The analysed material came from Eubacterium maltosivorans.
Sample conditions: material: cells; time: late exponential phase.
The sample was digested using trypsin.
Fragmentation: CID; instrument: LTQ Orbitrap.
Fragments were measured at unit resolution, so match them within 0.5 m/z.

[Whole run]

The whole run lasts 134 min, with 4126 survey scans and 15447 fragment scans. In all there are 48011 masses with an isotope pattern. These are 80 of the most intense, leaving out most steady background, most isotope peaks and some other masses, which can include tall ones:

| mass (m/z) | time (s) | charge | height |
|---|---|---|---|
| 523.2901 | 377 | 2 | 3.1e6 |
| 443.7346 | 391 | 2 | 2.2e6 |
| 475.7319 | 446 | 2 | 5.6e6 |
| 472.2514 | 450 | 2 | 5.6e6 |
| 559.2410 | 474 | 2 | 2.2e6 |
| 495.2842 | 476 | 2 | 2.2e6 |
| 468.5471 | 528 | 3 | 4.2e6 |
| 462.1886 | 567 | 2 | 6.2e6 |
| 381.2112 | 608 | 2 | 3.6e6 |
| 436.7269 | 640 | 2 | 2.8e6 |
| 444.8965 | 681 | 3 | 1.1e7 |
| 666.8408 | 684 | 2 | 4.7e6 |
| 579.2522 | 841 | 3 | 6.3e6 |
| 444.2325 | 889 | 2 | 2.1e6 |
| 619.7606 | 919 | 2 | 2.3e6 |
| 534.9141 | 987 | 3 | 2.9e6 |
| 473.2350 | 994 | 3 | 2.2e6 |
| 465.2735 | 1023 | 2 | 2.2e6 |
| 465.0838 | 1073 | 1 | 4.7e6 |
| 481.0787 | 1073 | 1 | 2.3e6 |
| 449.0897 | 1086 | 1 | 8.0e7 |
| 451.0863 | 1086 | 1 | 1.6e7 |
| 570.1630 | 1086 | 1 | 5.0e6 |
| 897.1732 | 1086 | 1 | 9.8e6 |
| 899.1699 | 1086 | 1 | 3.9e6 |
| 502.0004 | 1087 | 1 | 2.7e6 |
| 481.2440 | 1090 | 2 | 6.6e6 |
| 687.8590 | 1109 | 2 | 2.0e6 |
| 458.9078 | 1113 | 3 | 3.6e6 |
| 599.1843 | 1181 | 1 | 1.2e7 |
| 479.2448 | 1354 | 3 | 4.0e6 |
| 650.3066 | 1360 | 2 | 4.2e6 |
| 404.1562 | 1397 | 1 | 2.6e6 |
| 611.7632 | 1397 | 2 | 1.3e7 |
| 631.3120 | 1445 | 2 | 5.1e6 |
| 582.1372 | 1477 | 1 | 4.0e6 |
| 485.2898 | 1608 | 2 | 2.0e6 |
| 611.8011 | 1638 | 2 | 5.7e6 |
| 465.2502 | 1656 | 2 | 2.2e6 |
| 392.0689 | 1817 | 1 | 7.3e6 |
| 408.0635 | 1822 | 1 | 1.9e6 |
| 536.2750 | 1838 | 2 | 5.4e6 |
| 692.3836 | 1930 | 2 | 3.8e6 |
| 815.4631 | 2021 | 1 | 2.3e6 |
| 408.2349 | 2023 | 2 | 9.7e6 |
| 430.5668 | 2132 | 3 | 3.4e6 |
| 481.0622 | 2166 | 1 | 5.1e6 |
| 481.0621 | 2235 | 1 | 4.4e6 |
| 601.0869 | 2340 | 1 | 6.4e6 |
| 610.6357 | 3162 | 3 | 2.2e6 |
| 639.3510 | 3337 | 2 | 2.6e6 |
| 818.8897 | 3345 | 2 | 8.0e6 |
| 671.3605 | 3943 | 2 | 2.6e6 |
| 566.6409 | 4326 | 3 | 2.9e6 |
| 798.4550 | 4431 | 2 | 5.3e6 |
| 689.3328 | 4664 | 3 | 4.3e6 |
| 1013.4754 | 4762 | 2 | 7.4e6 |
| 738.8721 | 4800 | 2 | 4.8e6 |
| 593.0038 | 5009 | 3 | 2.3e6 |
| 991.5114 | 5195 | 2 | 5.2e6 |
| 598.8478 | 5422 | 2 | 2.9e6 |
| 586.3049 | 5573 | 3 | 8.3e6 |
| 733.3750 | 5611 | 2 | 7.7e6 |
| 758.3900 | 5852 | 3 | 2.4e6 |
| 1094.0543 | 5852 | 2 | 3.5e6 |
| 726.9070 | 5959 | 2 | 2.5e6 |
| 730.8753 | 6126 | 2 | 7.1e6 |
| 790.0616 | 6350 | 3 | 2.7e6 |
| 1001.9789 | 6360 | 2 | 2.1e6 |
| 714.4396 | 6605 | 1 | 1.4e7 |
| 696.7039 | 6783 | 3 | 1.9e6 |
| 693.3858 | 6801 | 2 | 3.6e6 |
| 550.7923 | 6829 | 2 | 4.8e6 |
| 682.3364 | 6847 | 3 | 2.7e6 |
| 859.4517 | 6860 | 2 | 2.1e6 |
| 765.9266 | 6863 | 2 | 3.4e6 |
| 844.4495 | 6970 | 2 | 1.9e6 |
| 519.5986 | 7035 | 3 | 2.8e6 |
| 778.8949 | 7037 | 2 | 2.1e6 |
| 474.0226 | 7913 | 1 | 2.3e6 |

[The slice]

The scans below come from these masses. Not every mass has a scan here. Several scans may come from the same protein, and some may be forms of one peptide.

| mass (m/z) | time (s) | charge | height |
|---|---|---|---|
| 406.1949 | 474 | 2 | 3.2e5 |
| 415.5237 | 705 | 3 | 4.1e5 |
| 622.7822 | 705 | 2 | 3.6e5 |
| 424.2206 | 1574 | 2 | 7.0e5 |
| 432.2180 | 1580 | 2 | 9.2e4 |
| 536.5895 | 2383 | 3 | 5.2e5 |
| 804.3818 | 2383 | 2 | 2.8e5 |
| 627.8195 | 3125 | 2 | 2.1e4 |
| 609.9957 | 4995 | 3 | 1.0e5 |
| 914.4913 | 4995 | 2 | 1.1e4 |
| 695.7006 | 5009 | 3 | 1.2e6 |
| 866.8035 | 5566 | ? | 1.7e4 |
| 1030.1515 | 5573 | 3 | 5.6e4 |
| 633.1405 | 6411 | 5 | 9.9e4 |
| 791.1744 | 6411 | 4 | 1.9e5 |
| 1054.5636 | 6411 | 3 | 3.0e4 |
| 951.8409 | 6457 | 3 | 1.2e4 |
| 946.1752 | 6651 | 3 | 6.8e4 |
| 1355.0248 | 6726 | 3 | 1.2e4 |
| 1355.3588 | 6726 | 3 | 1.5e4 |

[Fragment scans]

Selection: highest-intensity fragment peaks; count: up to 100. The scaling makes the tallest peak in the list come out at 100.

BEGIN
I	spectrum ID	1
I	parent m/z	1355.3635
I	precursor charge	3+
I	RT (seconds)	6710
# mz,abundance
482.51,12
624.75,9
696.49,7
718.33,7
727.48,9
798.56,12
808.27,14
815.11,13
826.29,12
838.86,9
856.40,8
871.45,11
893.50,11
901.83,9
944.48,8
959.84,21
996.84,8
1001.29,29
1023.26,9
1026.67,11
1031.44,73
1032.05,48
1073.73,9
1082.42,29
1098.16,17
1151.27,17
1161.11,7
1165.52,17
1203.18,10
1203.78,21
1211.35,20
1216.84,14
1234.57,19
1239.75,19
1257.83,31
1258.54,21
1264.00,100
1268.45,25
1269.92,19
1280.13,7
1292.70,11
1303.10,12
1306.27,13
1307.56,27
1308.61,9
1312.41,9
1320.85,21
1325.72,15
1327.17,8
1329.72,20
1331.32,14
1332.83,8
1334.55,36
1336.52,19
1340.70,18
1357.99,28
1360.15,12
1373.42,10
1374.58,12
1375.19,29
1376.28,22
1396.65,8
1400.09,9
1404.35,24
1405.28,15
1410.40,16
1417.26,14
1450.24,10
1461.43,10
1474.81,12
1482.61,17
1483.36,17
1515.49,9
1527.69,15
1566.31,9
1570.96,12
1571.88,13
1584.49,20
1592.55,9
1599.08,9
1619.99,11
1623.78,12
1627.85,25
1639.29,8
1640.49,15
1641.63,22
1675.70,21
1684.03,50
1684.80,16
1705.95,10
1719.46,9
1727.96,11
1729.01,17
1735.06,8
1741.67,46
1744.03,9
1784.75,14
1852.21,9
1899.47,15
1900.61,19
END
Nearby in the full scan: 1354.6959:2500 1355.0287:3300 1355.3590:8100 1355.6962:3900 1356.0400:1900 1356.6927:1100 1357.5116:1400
Peaks accounted for:
* 1619.99 = y16
* 1031.44 = y21^2
* 1082.42 = y22^2 +T
* 1161.11 = y24^2 +SA
* 1684.03 = y33^2
* 1264.00 = y37^3
* 696.49 = b7
* 1325.72 = b12
* 1396.65 = b13 +A
* 1527.69 = b14 +M
* 871.45 = b16^2 +IT
* 1329.72 = b27^2
* 1627.85 = b33^2
* 1257.83 = y37-18^3
* 1623.78 = b15-17
* 808.27 = y25^3 or y7
* 1268.45 = y26^2 or b38^3
* 1307.56 = b12-18 or y12
* 1741.67 = y34^2 or b16
Suggested sequence: TGDAHVDC(+71.04)LDKVAMITSATPGC(+71.04)GGGTGPITTALLAQHVIK selected as M+2
Probability correct: 99%
Protein: Bifunctional protein FolD (folD, A0A4P9CB19)

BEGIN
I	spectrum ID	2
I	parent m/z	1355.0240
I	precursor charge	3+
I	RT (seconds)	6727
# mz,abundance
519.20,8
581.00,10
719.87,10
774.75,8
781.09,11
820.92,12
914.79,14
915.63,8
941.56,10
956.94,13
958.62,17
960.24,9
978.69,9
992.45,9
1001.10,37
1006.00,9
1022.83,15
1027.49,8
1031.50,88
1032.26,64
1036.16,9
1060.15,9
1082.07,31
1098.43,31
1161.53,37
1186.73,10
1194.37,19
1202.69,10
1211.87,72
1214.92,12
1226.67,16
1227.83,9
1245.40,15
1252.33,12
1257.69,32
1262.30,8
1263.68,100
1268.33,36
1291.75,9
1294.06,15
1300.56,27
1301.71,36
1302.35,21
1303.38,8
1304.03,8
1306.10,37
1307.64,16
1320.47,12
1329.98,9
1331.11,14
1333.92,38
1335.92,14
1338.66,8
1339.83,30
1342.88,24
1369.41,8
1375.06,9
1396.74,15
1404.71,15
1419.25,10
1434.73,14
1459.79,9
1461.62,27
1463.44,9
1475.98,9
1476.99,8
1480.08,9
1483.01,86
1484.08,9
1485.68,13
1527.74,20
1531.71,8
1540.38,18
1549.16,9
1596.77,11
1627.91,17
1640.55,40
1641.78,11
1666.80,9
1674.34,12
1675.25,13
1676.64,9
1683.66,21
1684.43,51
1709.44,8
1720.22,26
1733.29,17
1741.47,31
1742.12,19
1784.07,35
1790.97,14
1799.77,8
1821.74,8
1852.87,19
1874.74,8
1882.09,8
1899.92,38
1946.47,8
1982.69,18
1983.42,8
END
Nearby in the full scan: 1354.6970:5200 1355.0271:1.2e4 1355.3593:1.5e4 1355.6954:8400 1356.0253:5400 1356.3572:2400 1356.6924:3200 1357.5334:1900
Peaks accounted for:
* 992.45 = y9
* 1307.64 = y12 +ITT
* 1404.71 = y13 +P
* 1461.62 = y14 +G
* 1676.64 = y17 +GGT
* 1031.50 = y21^2
* 1082.07 = y22^2 +T
* 1211.87 = y25^2 +TSA
* 1333.92 = y27^2 +MI
* 1483.01 = y30^2 +KVA
* 1540.38 = y31^2 +D
* 1596.77 = y32^2 +L
* 1683.66 = y33^2 +C(+71.04)
* 1790.97 = y35^2 +VD
* 1263.68 = y37^3 +AH
* 581.00 = b6
* 1098.43 = b10
* 1640.55 = b15
* 820.92 = b15^2
* 914.79 = b17^2 +TS
* 1899.92 = b18 +A
* 1001.10 = b19^2 +T
* 1434.73 = b29^2
* 956.94 = b29^3
* 1627.91 = b33^2
* 1684.43 = b34^2 +L
* 1784.07 = b36^2 +AQ
* 1306.10 = b39^3 +HVI
* 1982.69 = b19-18
* 1320.47 = b27-18^2
* 1475.98 = b30-18^2
* 1161.53 = y24^2 or y34^3
* 1194.37 = y11 or y35^3
* 1268.33 = y26^2 or b38^3
* 1741.47 = y34^2 or b16
Suggested sequence: TGDAHVDC(+71.04)LDKVAMITSATPGC(+71.04)GGGTGPITTALLAQHVIK selected as M+1
Probability correct: 99%
Protein: Bifunctional protein FolD (folD, A0A4P9CB19)

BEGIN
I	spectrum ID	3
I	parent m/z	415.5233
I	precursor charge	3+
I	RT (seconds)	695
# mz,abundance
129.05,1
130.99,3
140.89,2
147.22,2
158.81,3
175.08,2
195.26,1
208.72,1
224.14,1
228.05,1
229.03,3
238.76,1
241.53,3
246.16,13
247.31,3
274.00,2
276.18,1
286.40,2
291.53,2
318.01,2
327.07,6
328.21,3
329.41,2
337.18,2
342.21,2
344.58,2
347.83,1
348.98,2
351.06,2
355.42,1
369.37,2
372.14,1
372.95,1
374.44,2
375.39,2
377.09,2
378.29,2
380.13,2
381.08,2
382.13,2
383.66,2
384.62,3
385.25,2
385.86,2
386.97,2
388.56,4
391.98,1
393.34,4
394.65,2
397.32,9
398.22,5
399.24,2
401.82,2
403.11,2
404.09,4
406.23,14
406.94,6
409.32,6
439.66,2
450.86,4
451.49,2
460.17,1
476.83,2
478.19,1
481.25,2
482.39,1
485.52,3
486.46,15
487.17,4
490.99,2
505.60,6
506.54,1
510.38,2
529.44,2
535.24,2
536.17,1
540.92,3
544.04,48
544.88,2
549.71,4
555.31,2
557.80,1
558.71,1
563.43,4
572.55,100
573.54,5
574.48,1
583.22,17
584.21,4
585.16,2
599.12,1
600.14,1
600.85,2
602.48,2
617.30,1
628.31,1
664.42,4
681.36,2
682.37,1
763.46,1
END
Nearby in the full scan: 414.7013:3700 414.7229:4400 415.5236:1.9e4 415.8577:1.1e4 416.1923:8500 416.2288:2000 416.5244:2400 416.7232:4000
Peaks accounted for:
* 664.42 = y5
* 450.86 = y7^2 +HV
* 486.46 = y8^2 +A
* 544.04 = y9^2 +D
* 572.55 = y10^2 +G
* 274.00 = b3 +TGD
* 246.16 = a3
Suggested sequence: TGDAHVDC(+71.04)LDK
Probability correct: 99%
Protein: Bifunctional protein FolD (folD, A0A4P9CB19)

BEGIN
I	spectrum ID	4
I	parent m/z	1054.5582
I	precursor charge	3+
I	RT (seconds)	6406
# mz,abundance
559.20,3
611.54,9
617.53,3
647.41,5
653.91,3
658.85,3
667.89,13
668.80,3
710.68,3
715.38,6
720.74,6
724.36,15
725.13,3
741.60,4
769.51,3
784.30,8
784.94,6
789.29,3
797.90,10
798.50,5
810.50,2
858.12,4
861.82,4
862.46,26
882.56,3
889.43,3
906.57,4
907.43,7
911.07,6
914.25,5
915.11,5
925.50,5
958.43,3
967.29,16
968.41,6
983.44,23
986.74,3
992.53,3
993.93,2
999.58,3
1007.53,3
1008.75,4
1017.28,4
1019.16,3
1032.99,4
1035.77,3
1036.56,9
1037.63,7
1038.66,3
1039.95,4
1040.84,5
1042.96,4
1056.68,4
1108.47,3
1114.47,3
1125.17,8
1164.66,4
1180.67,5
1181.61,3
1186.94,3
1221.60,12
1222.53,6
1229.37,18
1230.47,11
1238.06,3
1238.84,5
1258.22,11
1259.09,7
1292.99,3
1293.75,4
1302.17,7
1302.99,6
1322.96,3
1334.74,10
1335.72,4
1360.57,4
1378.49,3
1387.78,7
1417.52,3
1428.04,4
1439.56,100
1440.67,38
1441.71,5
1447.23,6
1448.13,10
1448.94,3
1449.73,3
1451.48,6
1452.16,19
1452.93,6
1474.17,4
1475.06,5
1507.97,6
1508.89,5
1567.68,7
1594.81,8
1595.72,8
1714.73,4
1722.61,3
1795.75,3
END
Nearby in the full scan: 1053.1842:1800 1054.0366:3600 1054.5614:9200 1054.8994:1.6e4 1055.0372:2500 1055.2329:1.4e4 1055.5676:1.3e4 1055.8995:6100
Peaks accounted for:
* 647.41 = y5
* 1439.56 = y12
* 1567.68 = y13 +K
* 1714.73 = y14 +F
* 1302.17 = y22^2
* 983.44 = y25^3 +NDD
* 559.20 = b5
* 1221.60 = b11
* 611.54 = b11^2
* 1334.74 = b12 +L
* 667.89 = b12^2
* 724.36 = b13^2 +I
* 1594.81 = b14 +F
* 797.90 = b14^2
* 967.29 = b17^2 +KPL
* 1258.22 = b22^2
* 1452.16 = b25^2 +EEE
* 1114.47 = y9-18
* 862.46 = b15^2 or y22-18^3
* 1229.37 = y10 or y21-18^2
* 1222.53 = b11 iso1
* 1335.72 = b12 iso1
* 1440.67 = y12 iso1
* 1595.72 = b14 iso1
Suggested sequence: TLNDDKNIHAVLIFKPLPEQLDEEEIK
Probability correct: 99%
Protein: Bifunctional protein FolD (folD, A0A4P9CB19)

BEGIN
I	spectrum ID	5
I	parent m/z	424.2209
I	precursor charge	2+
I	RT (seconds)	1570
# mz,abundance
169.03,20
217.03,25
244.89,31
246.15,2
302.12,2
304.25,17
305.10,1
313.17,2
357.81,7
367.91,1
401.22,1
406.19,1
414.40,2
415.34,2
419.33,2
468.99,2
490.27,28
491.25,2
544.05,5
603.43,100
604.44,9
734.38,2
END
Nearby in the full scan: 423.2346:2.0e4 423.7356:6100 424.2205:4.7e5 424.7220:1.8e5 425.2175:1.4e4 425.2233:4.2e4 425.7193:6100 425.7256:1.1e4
Peaks accounted for:
* 304.25 = y2 +ER
* 419.33 = y3 +D
* 490.27 = y4 +A
* 603.43 = y5 +I
* 302.12 = y5^2
* 734.38 = y6 +M
* 244.89 = b2 +LM
* 217.03 = a2
* 491.25 = y4 iso1
* 604.44 = y5 iso1
Suggested sequence: LMIADER
Probability correct: 99%
Protein: Bifunctional protein FolD (folD, A0A4P9CB19)

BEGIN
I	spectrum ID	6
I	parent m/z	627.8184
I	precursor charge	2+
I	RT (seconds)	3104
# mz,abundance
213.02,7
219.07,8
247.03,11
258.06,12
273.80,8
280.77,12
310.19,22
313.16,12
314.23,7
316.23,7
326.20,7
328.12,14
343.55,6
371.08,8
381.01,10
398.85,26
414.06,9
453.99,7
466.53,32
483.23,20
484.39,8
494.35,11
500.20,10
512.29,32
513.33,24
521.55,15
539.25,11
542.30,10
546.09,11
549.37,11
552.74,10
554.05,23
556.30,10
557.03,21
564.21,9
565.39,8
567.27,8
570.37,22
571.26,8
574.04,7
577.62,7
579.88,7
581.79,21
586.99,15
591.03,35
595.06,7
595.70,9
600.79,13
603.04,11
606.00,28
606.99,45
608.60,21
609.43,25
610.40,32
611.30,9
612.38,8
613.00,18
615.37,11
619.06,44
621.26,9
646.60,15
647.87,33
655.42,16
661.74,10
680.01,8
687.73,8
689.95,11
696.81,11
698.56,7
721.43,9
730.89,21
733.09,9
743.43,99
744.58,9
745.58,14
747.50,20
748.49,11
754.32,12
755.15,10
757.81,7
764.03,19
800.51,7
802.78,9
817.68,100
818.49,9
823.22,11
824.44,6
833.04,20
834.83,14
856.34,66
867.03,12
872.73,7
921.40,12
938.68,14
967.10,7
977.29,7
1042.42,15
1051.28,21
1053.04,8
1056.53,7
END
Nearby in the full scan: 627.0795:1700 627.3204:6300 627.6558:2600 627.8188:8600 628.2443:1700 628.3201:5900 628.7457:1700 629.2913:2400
Peaks accounted for:
* 743.43 = y7
* 856.34 = y8 +L
* 1042.42 = y10 +DA
* 570.37 = y11^2 +P
* 213.02 = b2 +DP
* 328.12 = b3 +D
* 398.85 = b4 +A
* 512.29 = b5 +L
* 1051.28 = b10
* 381.01 = b4-18
* 371.08 = a4
* 619.06 = parent-18^2
* 744.58 = y7 iso1
Suggested sequence: DPDALNPTNLGK
Probability correct: 99%
Protein: Bifunctional protein FolD (folD, A0A4P9CB19)

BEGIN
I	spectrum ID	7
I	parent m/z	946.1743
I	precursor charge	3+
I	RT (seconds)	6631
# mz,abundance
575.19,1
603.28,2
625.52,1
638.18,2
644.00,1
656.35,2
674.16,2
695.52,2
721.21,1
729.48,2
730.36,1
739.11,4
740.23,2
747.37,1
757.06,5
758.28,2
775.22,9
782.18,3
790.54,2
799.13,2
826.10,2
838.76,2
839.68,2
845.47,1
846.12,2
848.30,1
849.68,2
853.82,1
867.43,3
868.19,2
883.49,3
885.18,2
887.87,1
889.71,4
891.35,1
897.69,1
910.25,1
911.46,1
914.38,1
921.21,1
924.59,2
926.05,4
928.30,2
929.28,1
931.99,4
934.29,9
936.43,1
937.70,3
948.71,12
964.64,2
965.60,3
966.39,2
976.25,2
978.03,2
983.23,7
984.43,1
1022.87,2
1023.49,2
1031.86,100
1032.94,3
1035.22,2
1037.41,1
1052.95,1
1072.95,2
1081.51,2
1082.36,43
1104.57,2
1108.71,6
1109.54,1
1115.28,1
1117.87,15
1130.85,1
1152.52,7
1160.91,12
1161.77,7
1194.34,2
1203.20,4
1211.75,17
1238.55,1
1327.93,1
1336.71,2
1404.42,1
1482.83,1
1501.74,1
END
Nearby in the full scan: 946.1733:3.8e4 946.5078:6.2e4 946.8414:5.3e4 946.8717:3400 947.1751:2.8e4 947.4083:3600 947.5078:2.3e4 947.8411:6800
Peaks accounted for:
* 782.18 = y15^2
* 867.43 = y18^2 +GGG
* 983.23 = y20^2 +GC(+71.04)
* 1031.86 = y21^2 +P
* 1082.36 = y22^2 +T
* 1117.87 = y23^2 +A
* 1160.91 = y24^2 +S
* 1211.75 = y25^2 +T
* 889.71 = y27^3 +MI
* 775.22 = b8
* 1108.71 = y23-18^2
* 656.35 = b7-18
Suggested sequence: VAMITSATPGC(+71.04)GGGTGPITTALLAQHVIK
Probability correct: 90%
Protein: Bifunctional protein FolD (folD, A0A4P9CB19)

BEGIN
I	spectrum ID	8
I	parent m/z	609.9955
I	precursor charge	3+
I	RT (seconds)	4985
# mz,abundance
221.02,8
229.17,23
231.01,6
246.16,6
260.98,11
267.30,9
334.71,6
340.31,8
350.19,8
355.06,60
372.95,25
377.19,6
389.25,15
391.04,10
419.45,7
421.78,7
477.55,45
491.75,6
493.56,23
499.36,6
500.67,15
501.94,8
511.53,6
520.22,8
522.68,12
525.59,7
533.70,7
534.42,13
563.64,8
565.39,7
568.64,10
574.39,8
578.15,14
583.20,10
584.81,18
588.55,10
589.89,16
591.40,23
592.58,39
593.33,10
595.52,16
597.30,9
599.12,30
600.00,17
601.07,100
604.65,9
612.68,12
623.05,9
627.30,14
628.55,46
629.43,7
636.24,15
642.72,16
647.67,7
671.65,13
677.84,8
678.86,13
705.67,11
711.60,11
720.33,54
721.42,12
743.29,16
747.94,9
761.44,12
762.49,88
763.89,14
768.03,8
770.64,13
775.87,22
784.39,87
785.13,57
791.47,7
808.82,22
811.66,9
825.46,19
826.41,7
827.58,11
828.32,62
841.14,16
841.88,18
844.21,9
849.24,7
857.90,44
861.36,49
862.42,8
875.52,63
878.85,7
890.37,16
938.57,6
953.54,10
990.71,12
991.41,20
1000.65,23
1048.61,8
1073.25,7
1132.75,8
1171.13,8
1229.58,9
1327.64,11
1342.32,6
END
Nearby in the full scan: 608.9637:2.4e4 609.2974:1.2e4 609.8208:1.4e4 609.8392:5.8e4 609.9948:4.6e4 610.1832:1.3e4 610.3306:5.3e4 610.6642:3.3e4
Compared with scan 4, the neutral mass is about 1333.69 Da lighter. Shifted by that mass, divided by the ion's charge: scan 4's b14 to 260.98 (b2 here), b22^2 to 591.40 (b10^2 here), b25^2 to 785.13 (b13^2 here).
Peaks accounted for:
* 762.49 = y6
* 875.52 = y7 +L
* 1132.75 = y9 +EQ
* 1229.58 = y10 +P
* 784.39 = y13^2 +KPL
* 857.90 = y14^2 +F
* 260.98 = b2 +IF
* 825.46 = b7
* 953.54 = b8 +Q
* 477.55 = b8^2
* 533.70 = b9^2 +L
* 591.40 = b10^2 +D
* 785.13 = b13^2 +EEE
* 841.88 = b14^2 +I
* 1048.61 = b9-18
* 389.25 = y3 or b3
* 711.60 = b12-18^2 or y12-18^2
* 720.33 = y12^2 or b12^2
* 826.41 = b7 iso1
Suggested sequence: IFKPLPEQLDEEEIK
Probability correct: 99%
Protein: Bifunctional protein FolD (folD, A0A4P9CB19)

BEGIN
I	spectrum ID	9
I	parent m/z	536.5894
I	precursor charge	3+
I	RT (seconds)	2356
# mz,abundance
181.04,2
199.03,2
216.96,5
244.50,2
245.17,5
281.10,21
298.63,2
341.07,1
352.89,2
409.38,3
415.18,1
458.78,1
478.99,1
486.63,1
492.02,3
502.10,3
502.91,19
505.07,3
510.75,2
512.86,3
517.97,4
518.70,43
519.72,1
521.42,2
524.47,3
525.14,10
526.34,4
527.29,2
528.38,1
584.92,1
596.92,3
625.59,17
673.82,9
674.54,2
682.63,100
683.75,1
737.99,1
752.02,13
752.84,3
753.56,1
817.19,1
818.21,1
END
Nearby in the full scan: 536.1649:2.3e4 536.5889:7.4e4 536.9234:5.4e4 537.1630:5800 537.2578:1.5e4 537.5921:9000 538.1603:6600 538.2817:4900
Peaks accounted for:
* 409.38 = y7^2
* 596.92 = y10^2 +EFV
* 625.59 = y11^2 +G
* 682.63 = y12^2 +N
* 245.17 = b2 +DE
* 216.96 = a2
* 673.82 = y12-17^2 or y12-18^2
Suggested sequence: DENGEFVLNEEGKK
Probability correct: 90%
Protein: Bifunctional protein FolD (folD, A0A4P9CB19)

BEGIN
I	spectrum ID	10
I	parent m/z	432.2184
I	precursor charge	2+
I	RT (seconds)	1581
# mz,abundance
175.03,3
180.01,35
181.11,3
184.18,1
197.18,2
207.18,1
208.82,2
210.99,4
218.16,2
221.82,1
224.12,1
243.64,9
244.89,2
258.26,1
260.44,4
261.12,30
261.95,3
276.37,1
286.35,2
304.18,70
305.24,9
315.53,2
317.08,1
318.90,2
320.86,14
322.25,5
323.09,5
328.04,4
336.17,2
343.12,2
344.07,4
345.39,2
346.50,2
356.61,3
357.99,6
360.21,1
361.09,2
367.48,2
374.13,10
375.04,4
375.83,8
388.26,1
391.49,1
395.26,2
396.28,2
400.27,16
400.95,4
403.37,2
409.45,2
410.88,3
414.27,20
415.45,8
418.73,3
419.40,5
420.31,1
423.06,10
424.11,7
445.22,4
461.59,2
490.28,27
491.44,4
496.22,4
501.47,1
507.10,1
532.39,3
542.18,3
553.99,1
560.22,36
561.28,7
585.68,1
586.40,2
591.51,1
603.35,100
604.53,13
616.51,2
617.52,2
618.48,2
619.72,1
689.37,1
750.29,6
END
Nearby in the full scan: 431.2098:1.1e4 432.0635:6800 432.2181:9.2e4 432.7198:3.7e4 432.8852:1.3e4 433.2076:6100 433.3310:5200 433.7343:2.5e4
Compared with scan 5, the neutral mass is about 16.00 Da heavier. The peaks in common include that scan's y2, y4 and y5. Moved by the same mass: that scan's b2 to 261.12, y6 to 750.29.
Peaks accounted for:
* 175.03 = y1 +R
* 304.18 = y2 +E
* 490.28 = y4 +AD
* 603.35 = y5 +I
* 750.29 = y6 +M(+15.99)
* 261.12 = b2 +LM(+15.99)
* 374.13 = b3 +I
* 445.22 = b4 +A
* 560.22 = b5 +D
* 542.18 = b5-18
* 423.06 = parent-18^2
* 375.04 = b3 iso1
* 491.44 = y4 iso1
* 561.28 = b5 iso1
* 604.53 = y5 iso1
Suggested sequence: LM(+15.99)IADER
Probability correct: 99%
Protein: Bifunctional protein FolD (folD, A0A4P9CB19)

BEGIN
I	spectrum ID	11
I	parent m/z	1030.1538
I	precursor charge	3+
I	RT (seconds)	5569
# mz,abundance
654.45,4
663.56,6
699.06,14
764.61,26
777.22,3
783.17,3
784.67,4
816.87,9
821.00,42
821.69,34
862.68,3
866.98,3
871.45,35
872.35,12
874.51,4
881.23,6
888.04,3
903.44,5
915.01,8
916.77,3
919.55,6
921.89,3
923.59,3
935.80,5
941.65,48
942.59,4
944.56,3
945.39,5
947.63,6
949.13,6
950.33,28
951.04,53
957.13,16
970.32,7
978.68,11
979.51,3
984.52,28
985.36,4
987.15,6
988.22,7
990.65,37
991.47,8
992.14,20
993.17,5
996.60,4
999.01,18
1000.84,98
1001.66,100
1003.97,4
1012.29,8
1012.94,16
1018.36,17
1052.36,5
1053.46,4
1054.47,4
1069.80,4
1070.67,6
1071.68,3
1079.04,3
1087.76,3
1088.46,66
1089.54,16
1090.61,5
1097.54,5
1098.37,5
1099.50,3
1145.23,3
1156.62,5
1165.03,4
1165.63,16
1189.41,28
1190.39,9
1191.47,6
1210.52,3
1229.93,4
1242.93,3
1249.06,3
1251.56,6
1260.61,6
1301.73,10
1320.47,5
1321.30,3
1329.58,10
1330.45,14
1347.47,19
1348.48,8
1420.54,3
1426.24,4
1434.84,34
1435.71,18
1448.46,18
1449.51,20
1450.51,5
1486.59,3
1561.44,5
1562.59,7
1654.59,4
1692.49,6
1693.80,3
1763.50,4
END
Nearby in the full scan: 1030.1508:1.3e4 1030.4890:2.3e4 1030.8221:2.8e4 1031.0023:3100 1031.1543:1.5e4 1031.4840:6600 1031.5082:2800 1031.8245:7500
Peaks accounted for:
* 1088.46 = y12
* 1189.41 = y13 +T
* 1260.61 = y14 +A
* 1347.47 = y15 +S
* 1448.46 = y16 +T
* 1098.37 = b10
* 699.06 = b13^2 +KVA
* 764.61 = b14^2 +M
* 821.00 = b15^2 +I
* 871.45 = b16^2 +T
* 915.01 = b17^2 +S
* 950.33 = b18^2 +A
* 1000.84 = b19^2 +T
* 1165.03 = b22^2 +PGC(+71.04)
* 1329.58 = b27^2
* 1434.84 = b29^2 +PI
* 990.65 = b30^3 +T
* 992.14 = b19-18^2
* 1089.54 = y12 iso1
* 1099.50 = b10 iso1
* 1190.39 = y13 iso1
* 1348.48 = y15 iso1
* 1449.51 = y16 iso1
Suggested sequence: TGDAHVDC(+71.04)LDKVAMITSATPGC(+71.04)GGGTGPITT
Probability correct: 90%
Protein: Bifunctional protein FolD (folD, A0A4P9CB19)

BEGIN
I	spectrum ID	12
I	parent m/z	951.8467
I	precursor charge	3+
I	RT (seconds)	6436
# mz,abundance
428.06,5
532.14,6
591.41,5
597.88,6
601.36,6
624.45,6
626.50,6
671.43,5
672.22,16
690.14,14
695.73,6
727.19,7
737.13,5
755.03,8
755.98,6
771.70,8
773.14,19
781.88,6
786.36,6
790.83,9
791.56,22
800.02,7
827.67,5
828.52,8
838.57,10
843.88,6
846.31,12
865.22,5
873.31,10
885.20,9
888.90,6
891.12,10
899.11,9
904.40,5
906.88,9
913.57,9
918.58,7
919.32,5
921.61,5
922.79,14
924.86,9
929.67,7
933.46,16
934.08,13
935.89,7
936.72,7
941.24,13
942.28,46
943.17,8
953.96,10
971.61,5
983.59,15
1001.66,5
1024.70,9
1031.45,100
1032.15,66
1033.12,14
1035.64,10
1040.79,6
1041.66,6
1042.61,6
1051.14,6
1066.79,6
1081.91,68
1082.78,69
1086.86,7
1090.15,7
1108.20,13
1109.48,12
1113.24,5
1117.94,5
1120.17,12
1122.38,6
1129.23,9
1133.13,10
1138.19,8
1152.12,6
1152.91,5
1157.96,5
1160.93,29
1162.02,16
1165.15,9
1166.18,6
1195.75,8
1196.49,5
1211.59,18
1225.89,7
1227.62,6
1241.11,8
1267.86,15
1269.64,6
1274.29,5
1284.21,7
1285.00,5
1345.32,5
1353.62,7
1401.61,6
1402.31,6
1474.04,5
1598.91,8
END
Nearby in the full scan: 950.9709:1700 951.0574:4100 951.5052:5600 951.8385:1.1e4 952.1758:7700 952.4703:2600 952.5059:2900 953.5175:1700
Peaks accounted for:
* 624.45 = y5
* 921.61 = y8 +LLA
* 1031.45 = y21^2
* 1081.91 = y22^2 +T
* 1160.93 = y24^2 +SA
* 1211.59 = y25^2 +T
* 532.14 = b5
* 690.14 = b7 +SA
* 601.36 = b6-18
* 672.22 = b7-18
* 791.56 = b8 or y7-17
Suggested sequence: VAM(+15.99)ITSATPGC(+71.04)GGGTGPITTALLAQHVIK selected as M+1
Probability correct: 99%
Protein: Bifunctional protein FolD (folD, A0A4P9CB19)

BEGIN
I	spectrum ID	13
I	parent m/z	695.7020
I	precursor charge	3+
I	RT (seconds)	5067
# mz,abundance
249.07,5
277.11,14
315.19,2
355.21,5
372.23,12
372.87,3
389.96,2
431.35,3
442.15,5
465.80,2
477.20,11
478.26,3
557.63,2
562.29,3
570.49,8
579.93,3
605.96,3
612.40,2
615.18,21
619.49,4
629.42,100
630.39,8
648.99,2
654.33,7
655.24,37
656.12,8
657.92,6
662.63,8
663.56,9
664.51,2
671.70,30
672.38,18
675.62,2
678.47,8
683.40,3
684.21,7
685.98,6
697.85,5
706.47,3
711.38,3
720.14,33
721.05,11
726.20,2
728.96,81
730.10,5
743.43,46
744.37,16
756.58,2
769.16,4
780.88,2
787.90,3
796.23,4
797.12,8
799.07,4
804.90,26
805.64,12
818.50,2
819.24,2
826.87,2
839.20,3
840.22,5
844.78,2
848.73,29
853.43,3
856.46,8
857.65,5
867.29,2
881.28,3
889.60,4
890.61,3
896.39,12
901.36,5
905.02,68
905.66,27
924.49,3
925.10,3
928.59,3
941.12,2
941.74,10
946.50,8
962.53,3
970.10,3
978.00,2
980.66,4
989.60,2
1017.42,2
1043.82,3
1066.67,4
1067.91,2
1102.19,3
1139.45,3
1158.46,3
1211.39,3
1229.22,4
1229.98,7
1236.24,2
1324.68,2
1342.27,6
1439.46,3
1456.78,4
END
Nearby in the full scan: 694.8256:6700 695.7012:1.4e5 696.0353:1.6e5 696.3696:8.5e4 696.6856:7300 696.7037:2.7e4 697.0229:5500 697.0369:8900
Against scan 6, this peptide measures about 830.46 Da heavier. Recurring here: scan 6's y7, y8 and y11^2. Shifted by that mass: that scan's b3 to 1158.46 (b10 here).
Peaks accounted for:
* 431.35 = y4
* 629.42 = y6 +PT
* 315.19 = y6^2
* 743.43 = y7 +N
* 856.46 = y8 +L
* 570.49 = y11^2 +PDA
* 804.90 = y15^2
* 848.73 = y16^2 +S
* 905.02 = y17^2 +L
* 277.11 = b2 +YI
* 477.20 = b4 +LS
* 946.50 = b8
* 1158.46 = b10 +PD
* 579.93 = b10^2
* 615.18 = b11^2 +A
* 671.70 = b12^2 +L
* 1456.78 = b13 +N
* 728.96 = b13^2
* 941.74 = b17^2
* 970.10 = b18^2 +G
* 1324.68 = b12-18
* 372.23 = b3-18 or y7^2
* 896.39 = y17-17^2 or y17-18^2
* 478.26 = b4 iso1
* 630.39 = y6 iso1
* 744.37 = y7 iso1
* 857.65 = y8 iso1
Suggested sequence: YILSPEKDPDALNPTNLGK
Probability correct: 99%
Protein: Bifunctional protein FolD (folD, A0A4P9CB19)

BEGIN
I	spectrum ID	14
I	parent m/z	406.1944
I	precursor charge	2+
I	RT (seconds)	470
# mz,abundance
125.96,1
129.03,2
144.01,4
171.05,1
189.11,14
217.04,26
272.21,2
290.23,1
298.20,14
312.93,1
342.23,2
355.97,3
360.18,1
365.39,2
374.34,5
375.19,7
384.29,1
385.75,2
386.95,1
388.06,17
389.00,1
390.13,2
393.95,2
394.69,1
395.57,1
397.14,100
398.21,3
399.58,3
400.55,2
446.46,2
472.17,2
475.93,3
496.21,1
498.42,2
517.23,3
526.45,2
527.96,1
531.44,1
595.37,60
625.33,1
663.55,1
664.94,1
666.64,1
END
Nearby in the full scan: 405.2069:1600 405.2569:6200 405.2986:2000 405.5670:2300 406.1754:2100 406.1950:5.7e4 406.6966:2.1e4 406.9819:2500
Peaks accounted for:
* 498.42 = y4
* 595.37 = y5 +P
* 298.20 = y5^2
* 217.04 = b2 +DT
* 189.11 = a2
* 397.14 = parent-18^2
Suggested sequence: DTPSYTK
Probability correct: 75%
Also possible: other - 25%
Protein: Bifunctional protein FolD (folD, A0A4P9CB19), if the peptide is right

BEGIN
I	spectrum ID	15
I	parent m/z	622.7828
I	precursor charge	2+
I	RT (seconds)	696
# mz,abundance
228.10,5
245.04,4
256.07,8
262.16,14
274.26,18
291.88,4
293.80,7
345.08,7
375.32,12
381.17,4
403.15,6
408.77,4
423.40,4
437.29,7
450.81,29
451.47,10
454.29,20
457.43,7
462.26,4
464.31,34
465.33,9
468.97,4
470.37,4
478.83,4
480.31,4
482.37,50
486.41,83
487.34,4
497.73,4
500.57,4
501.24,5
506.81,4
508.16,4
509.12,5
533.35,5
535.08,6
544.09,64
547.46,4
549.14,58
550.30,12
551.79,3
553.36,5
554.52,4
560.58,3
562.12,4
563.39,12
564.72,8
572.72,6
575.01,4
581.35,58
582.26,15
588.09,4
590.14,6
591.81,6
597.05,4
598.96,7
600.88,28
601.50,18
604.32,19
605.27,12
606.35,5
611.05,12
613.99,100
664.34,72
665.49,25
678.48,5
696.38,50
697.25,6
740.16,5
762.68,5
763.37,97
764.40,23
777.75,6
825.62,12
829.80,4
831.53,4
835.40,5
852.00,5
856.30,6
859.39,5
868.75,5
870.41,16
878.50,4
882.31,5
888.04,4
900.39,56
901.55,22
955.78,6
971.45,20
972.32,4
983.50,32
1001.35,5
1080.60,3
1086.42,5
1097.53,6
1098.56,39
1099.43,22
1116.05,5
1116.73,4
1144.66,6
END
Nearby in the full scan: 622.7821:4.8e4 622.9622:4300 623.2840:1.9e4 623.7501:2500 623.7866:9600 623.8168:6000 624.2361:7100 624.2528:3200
The same neutral mass as scan 3, in a different charge state and at about the same time. The peaks in common include scan 3's b3, y5, y7^2, y8^2 and y9^2.
Peaks accounted for:
* 262.16 = y2 +DK
* 375.32 = y3 +L
* 549.14 = y4 +C(+71.04)
* 664.34 = y5 +D
* 763.37 = y6 +V
* 900.39 = y7 +H
* 450.81 = y7^2
* 971.45 = y8 +A
* 486.41 = y8^2
* 544.09 = y9^2 +D
* 274.26 = b3 +TGD
* 345.08 = b4 +A
* 482.37 = b5 +H
* 581.35 = b6 +V
* 696.38 = b7 +D
* 870.41 = b8 +C(+71.04)
* 983.50 = b9 +L
* 1098.56 = b10 +D
* 256.07 = b3-18
* 464.31 = b5-18
* 1080.60 = b10-18
* 454.29 = a5
* 563.39 = b6-18 or y10-18^2
* 613.99 = parent-18^2
* 465.33 = b5-18 iso1
* 550.30 = y4 iso1
* 582.26 = b6 iso1
* 665.49 = y5 iso1
* 697.25 = b7 iso1
* 764.40 = y6 iso1
* 901.55 = y7 iso1
* 972.32 = y8 iso1
* 1099.43 = b10 iso1
Suggested sequence: TGDAHVDC(+71.04)LDK
Probability correct: 99%
Protein: Bifunctional protein FolD (folD, A0A4P9CB19)

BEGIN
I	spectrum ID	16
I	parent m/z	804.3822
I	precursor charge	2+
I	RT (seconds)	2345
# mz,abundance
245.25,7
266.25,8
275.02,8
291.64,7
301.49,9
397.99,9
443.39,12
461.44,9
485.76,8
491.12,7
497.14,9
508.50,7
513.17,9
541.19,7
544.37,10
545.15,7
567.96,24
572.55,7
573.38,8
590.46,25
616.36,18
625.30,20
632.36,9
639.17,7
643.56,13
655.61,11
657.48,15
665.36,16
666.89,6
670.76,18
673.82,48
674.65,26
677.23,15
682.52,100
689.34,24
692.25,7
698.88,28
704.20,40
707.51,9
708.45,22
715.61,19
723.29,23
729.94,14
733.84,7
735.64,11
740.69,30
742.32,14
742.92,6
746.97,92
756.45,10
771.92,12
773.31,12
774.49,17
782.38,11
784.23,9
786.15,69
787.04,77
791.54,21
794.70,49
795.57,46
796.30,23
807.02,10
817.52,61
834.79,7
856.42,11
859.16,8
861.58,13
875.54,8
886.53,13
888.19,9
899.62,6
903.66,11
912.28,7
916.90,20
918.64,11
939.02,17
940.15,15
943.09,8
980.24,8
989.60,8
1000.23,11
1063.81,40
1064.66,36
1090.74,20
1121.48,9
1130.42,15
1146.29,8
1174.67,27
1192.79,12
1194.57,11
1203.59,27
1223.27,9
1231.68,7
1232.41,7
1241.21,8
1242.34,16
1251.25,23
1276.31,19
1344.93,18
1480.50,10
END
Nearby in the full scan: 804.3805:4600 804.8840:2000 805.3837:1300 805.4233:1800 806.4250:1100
Peaks accounted for:
* 461.44 = y4
* 590.46 = y5 +E
* 704.20 = y6 +N
* 817.52 = y7 +L
* 1063.81 = y9 +FV
* 1192.79 = y10 +E
* 682.52 = y12^2 +NG
* 746.97 = y13^2 +E
* 245.25 = b2 +DE
* 692.25 = b6
* 791.54 = b7 +V
* 443.39 = y4-18
* 572.55 = y5-18
* 573.38 = y5-17
* 899.62 = y8-17
* 1231.68 = y11-18
* 774.49 = b7-17
* 886.53 = b8-18
Suggested sequence: DENGEFVLNEEGKK
Probability correct: 99%
Protein: Bifunctional protein FolD (folD, A0A4P9CB19)

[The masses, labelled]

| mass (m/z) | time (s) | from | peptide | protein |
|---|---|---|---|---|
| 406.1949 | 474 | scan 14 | DTPSYTK (uncertain) | folD, if the peptide is right |
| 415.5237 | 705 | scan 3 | TGDAHVDC(+71.04)LDK | folD |
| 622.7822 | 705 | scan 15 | TGDAHVDC(+71.04)LDK | folD |
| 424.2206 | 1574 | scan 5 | LMIADER | folD |
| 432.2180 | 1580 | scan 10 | LM(+15.99)IADER | folD |
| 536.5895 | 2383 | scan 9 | DENGEFVLNEEGKK | folD |
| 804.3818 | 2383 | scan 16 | DENGEFVLNEEGKK | folD |
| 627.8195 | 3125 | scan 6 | DPDALNPTNLGK | folD |
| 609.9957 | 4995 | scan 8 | IFKPLPEQLDEEEIK | folD |
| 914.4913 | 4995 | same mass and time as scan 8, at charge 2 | IFKPLPEQLDEEEIK | folD |
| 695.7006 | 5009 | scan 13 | YILSPEKDPDALNPTNLGK | folD |
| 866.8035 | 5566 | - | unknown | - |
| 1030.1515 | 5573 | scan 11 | TGDAHVDC(+71.04)LDKVAMITSATPGC(+71.04)GGGTGPITT | folD |
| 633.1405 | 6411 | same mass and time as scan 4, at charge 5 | TLNDDKNIHAVLIFKPLPEQLDEEEIK | folD |
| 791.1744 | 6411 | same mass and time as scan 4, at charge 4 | TLNDDKNIHAVLIFKPLPEQLDEEEIK | folD |
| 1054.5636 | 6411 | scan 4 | TLNDDKNIHAVLIFKPLPEQLDEEEIK | folD |
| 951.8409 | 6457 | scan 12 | VAM(+15.99)ITSATPGC(+71.04)GGGTGPITTALLAQHVIK selected as M+1 | folD |
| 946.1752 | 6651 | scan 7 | VAMITSATPGC(+71.04)GGGTGPITTALLAQHVIK | folD |
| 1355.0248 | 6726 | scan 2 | TGDAHVDC(+71.04)LDKVAMITSATPGC(+71.04)GGGTGPITTALLAQHVIK selected as M+1 | folD |
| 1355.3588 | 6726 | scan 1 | TGDAHVDC(+71.04)LDKVAMITSATPGC(+71.04)GGGTGPITTALLAQHVIK selected as M+2 | folD |

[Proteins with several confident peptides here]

- Scans 1, 2, 3, 4, 5, 6, 7, 8, 9, 10, 11, 12, 13, 15 and 16: 10 peptides of Bifunctional protein FolD (folD, A0A4P9CB19). These scans cover residues 84-136, 237-250 and 253-292 of its 300 residues. Scan 14 may belong here too.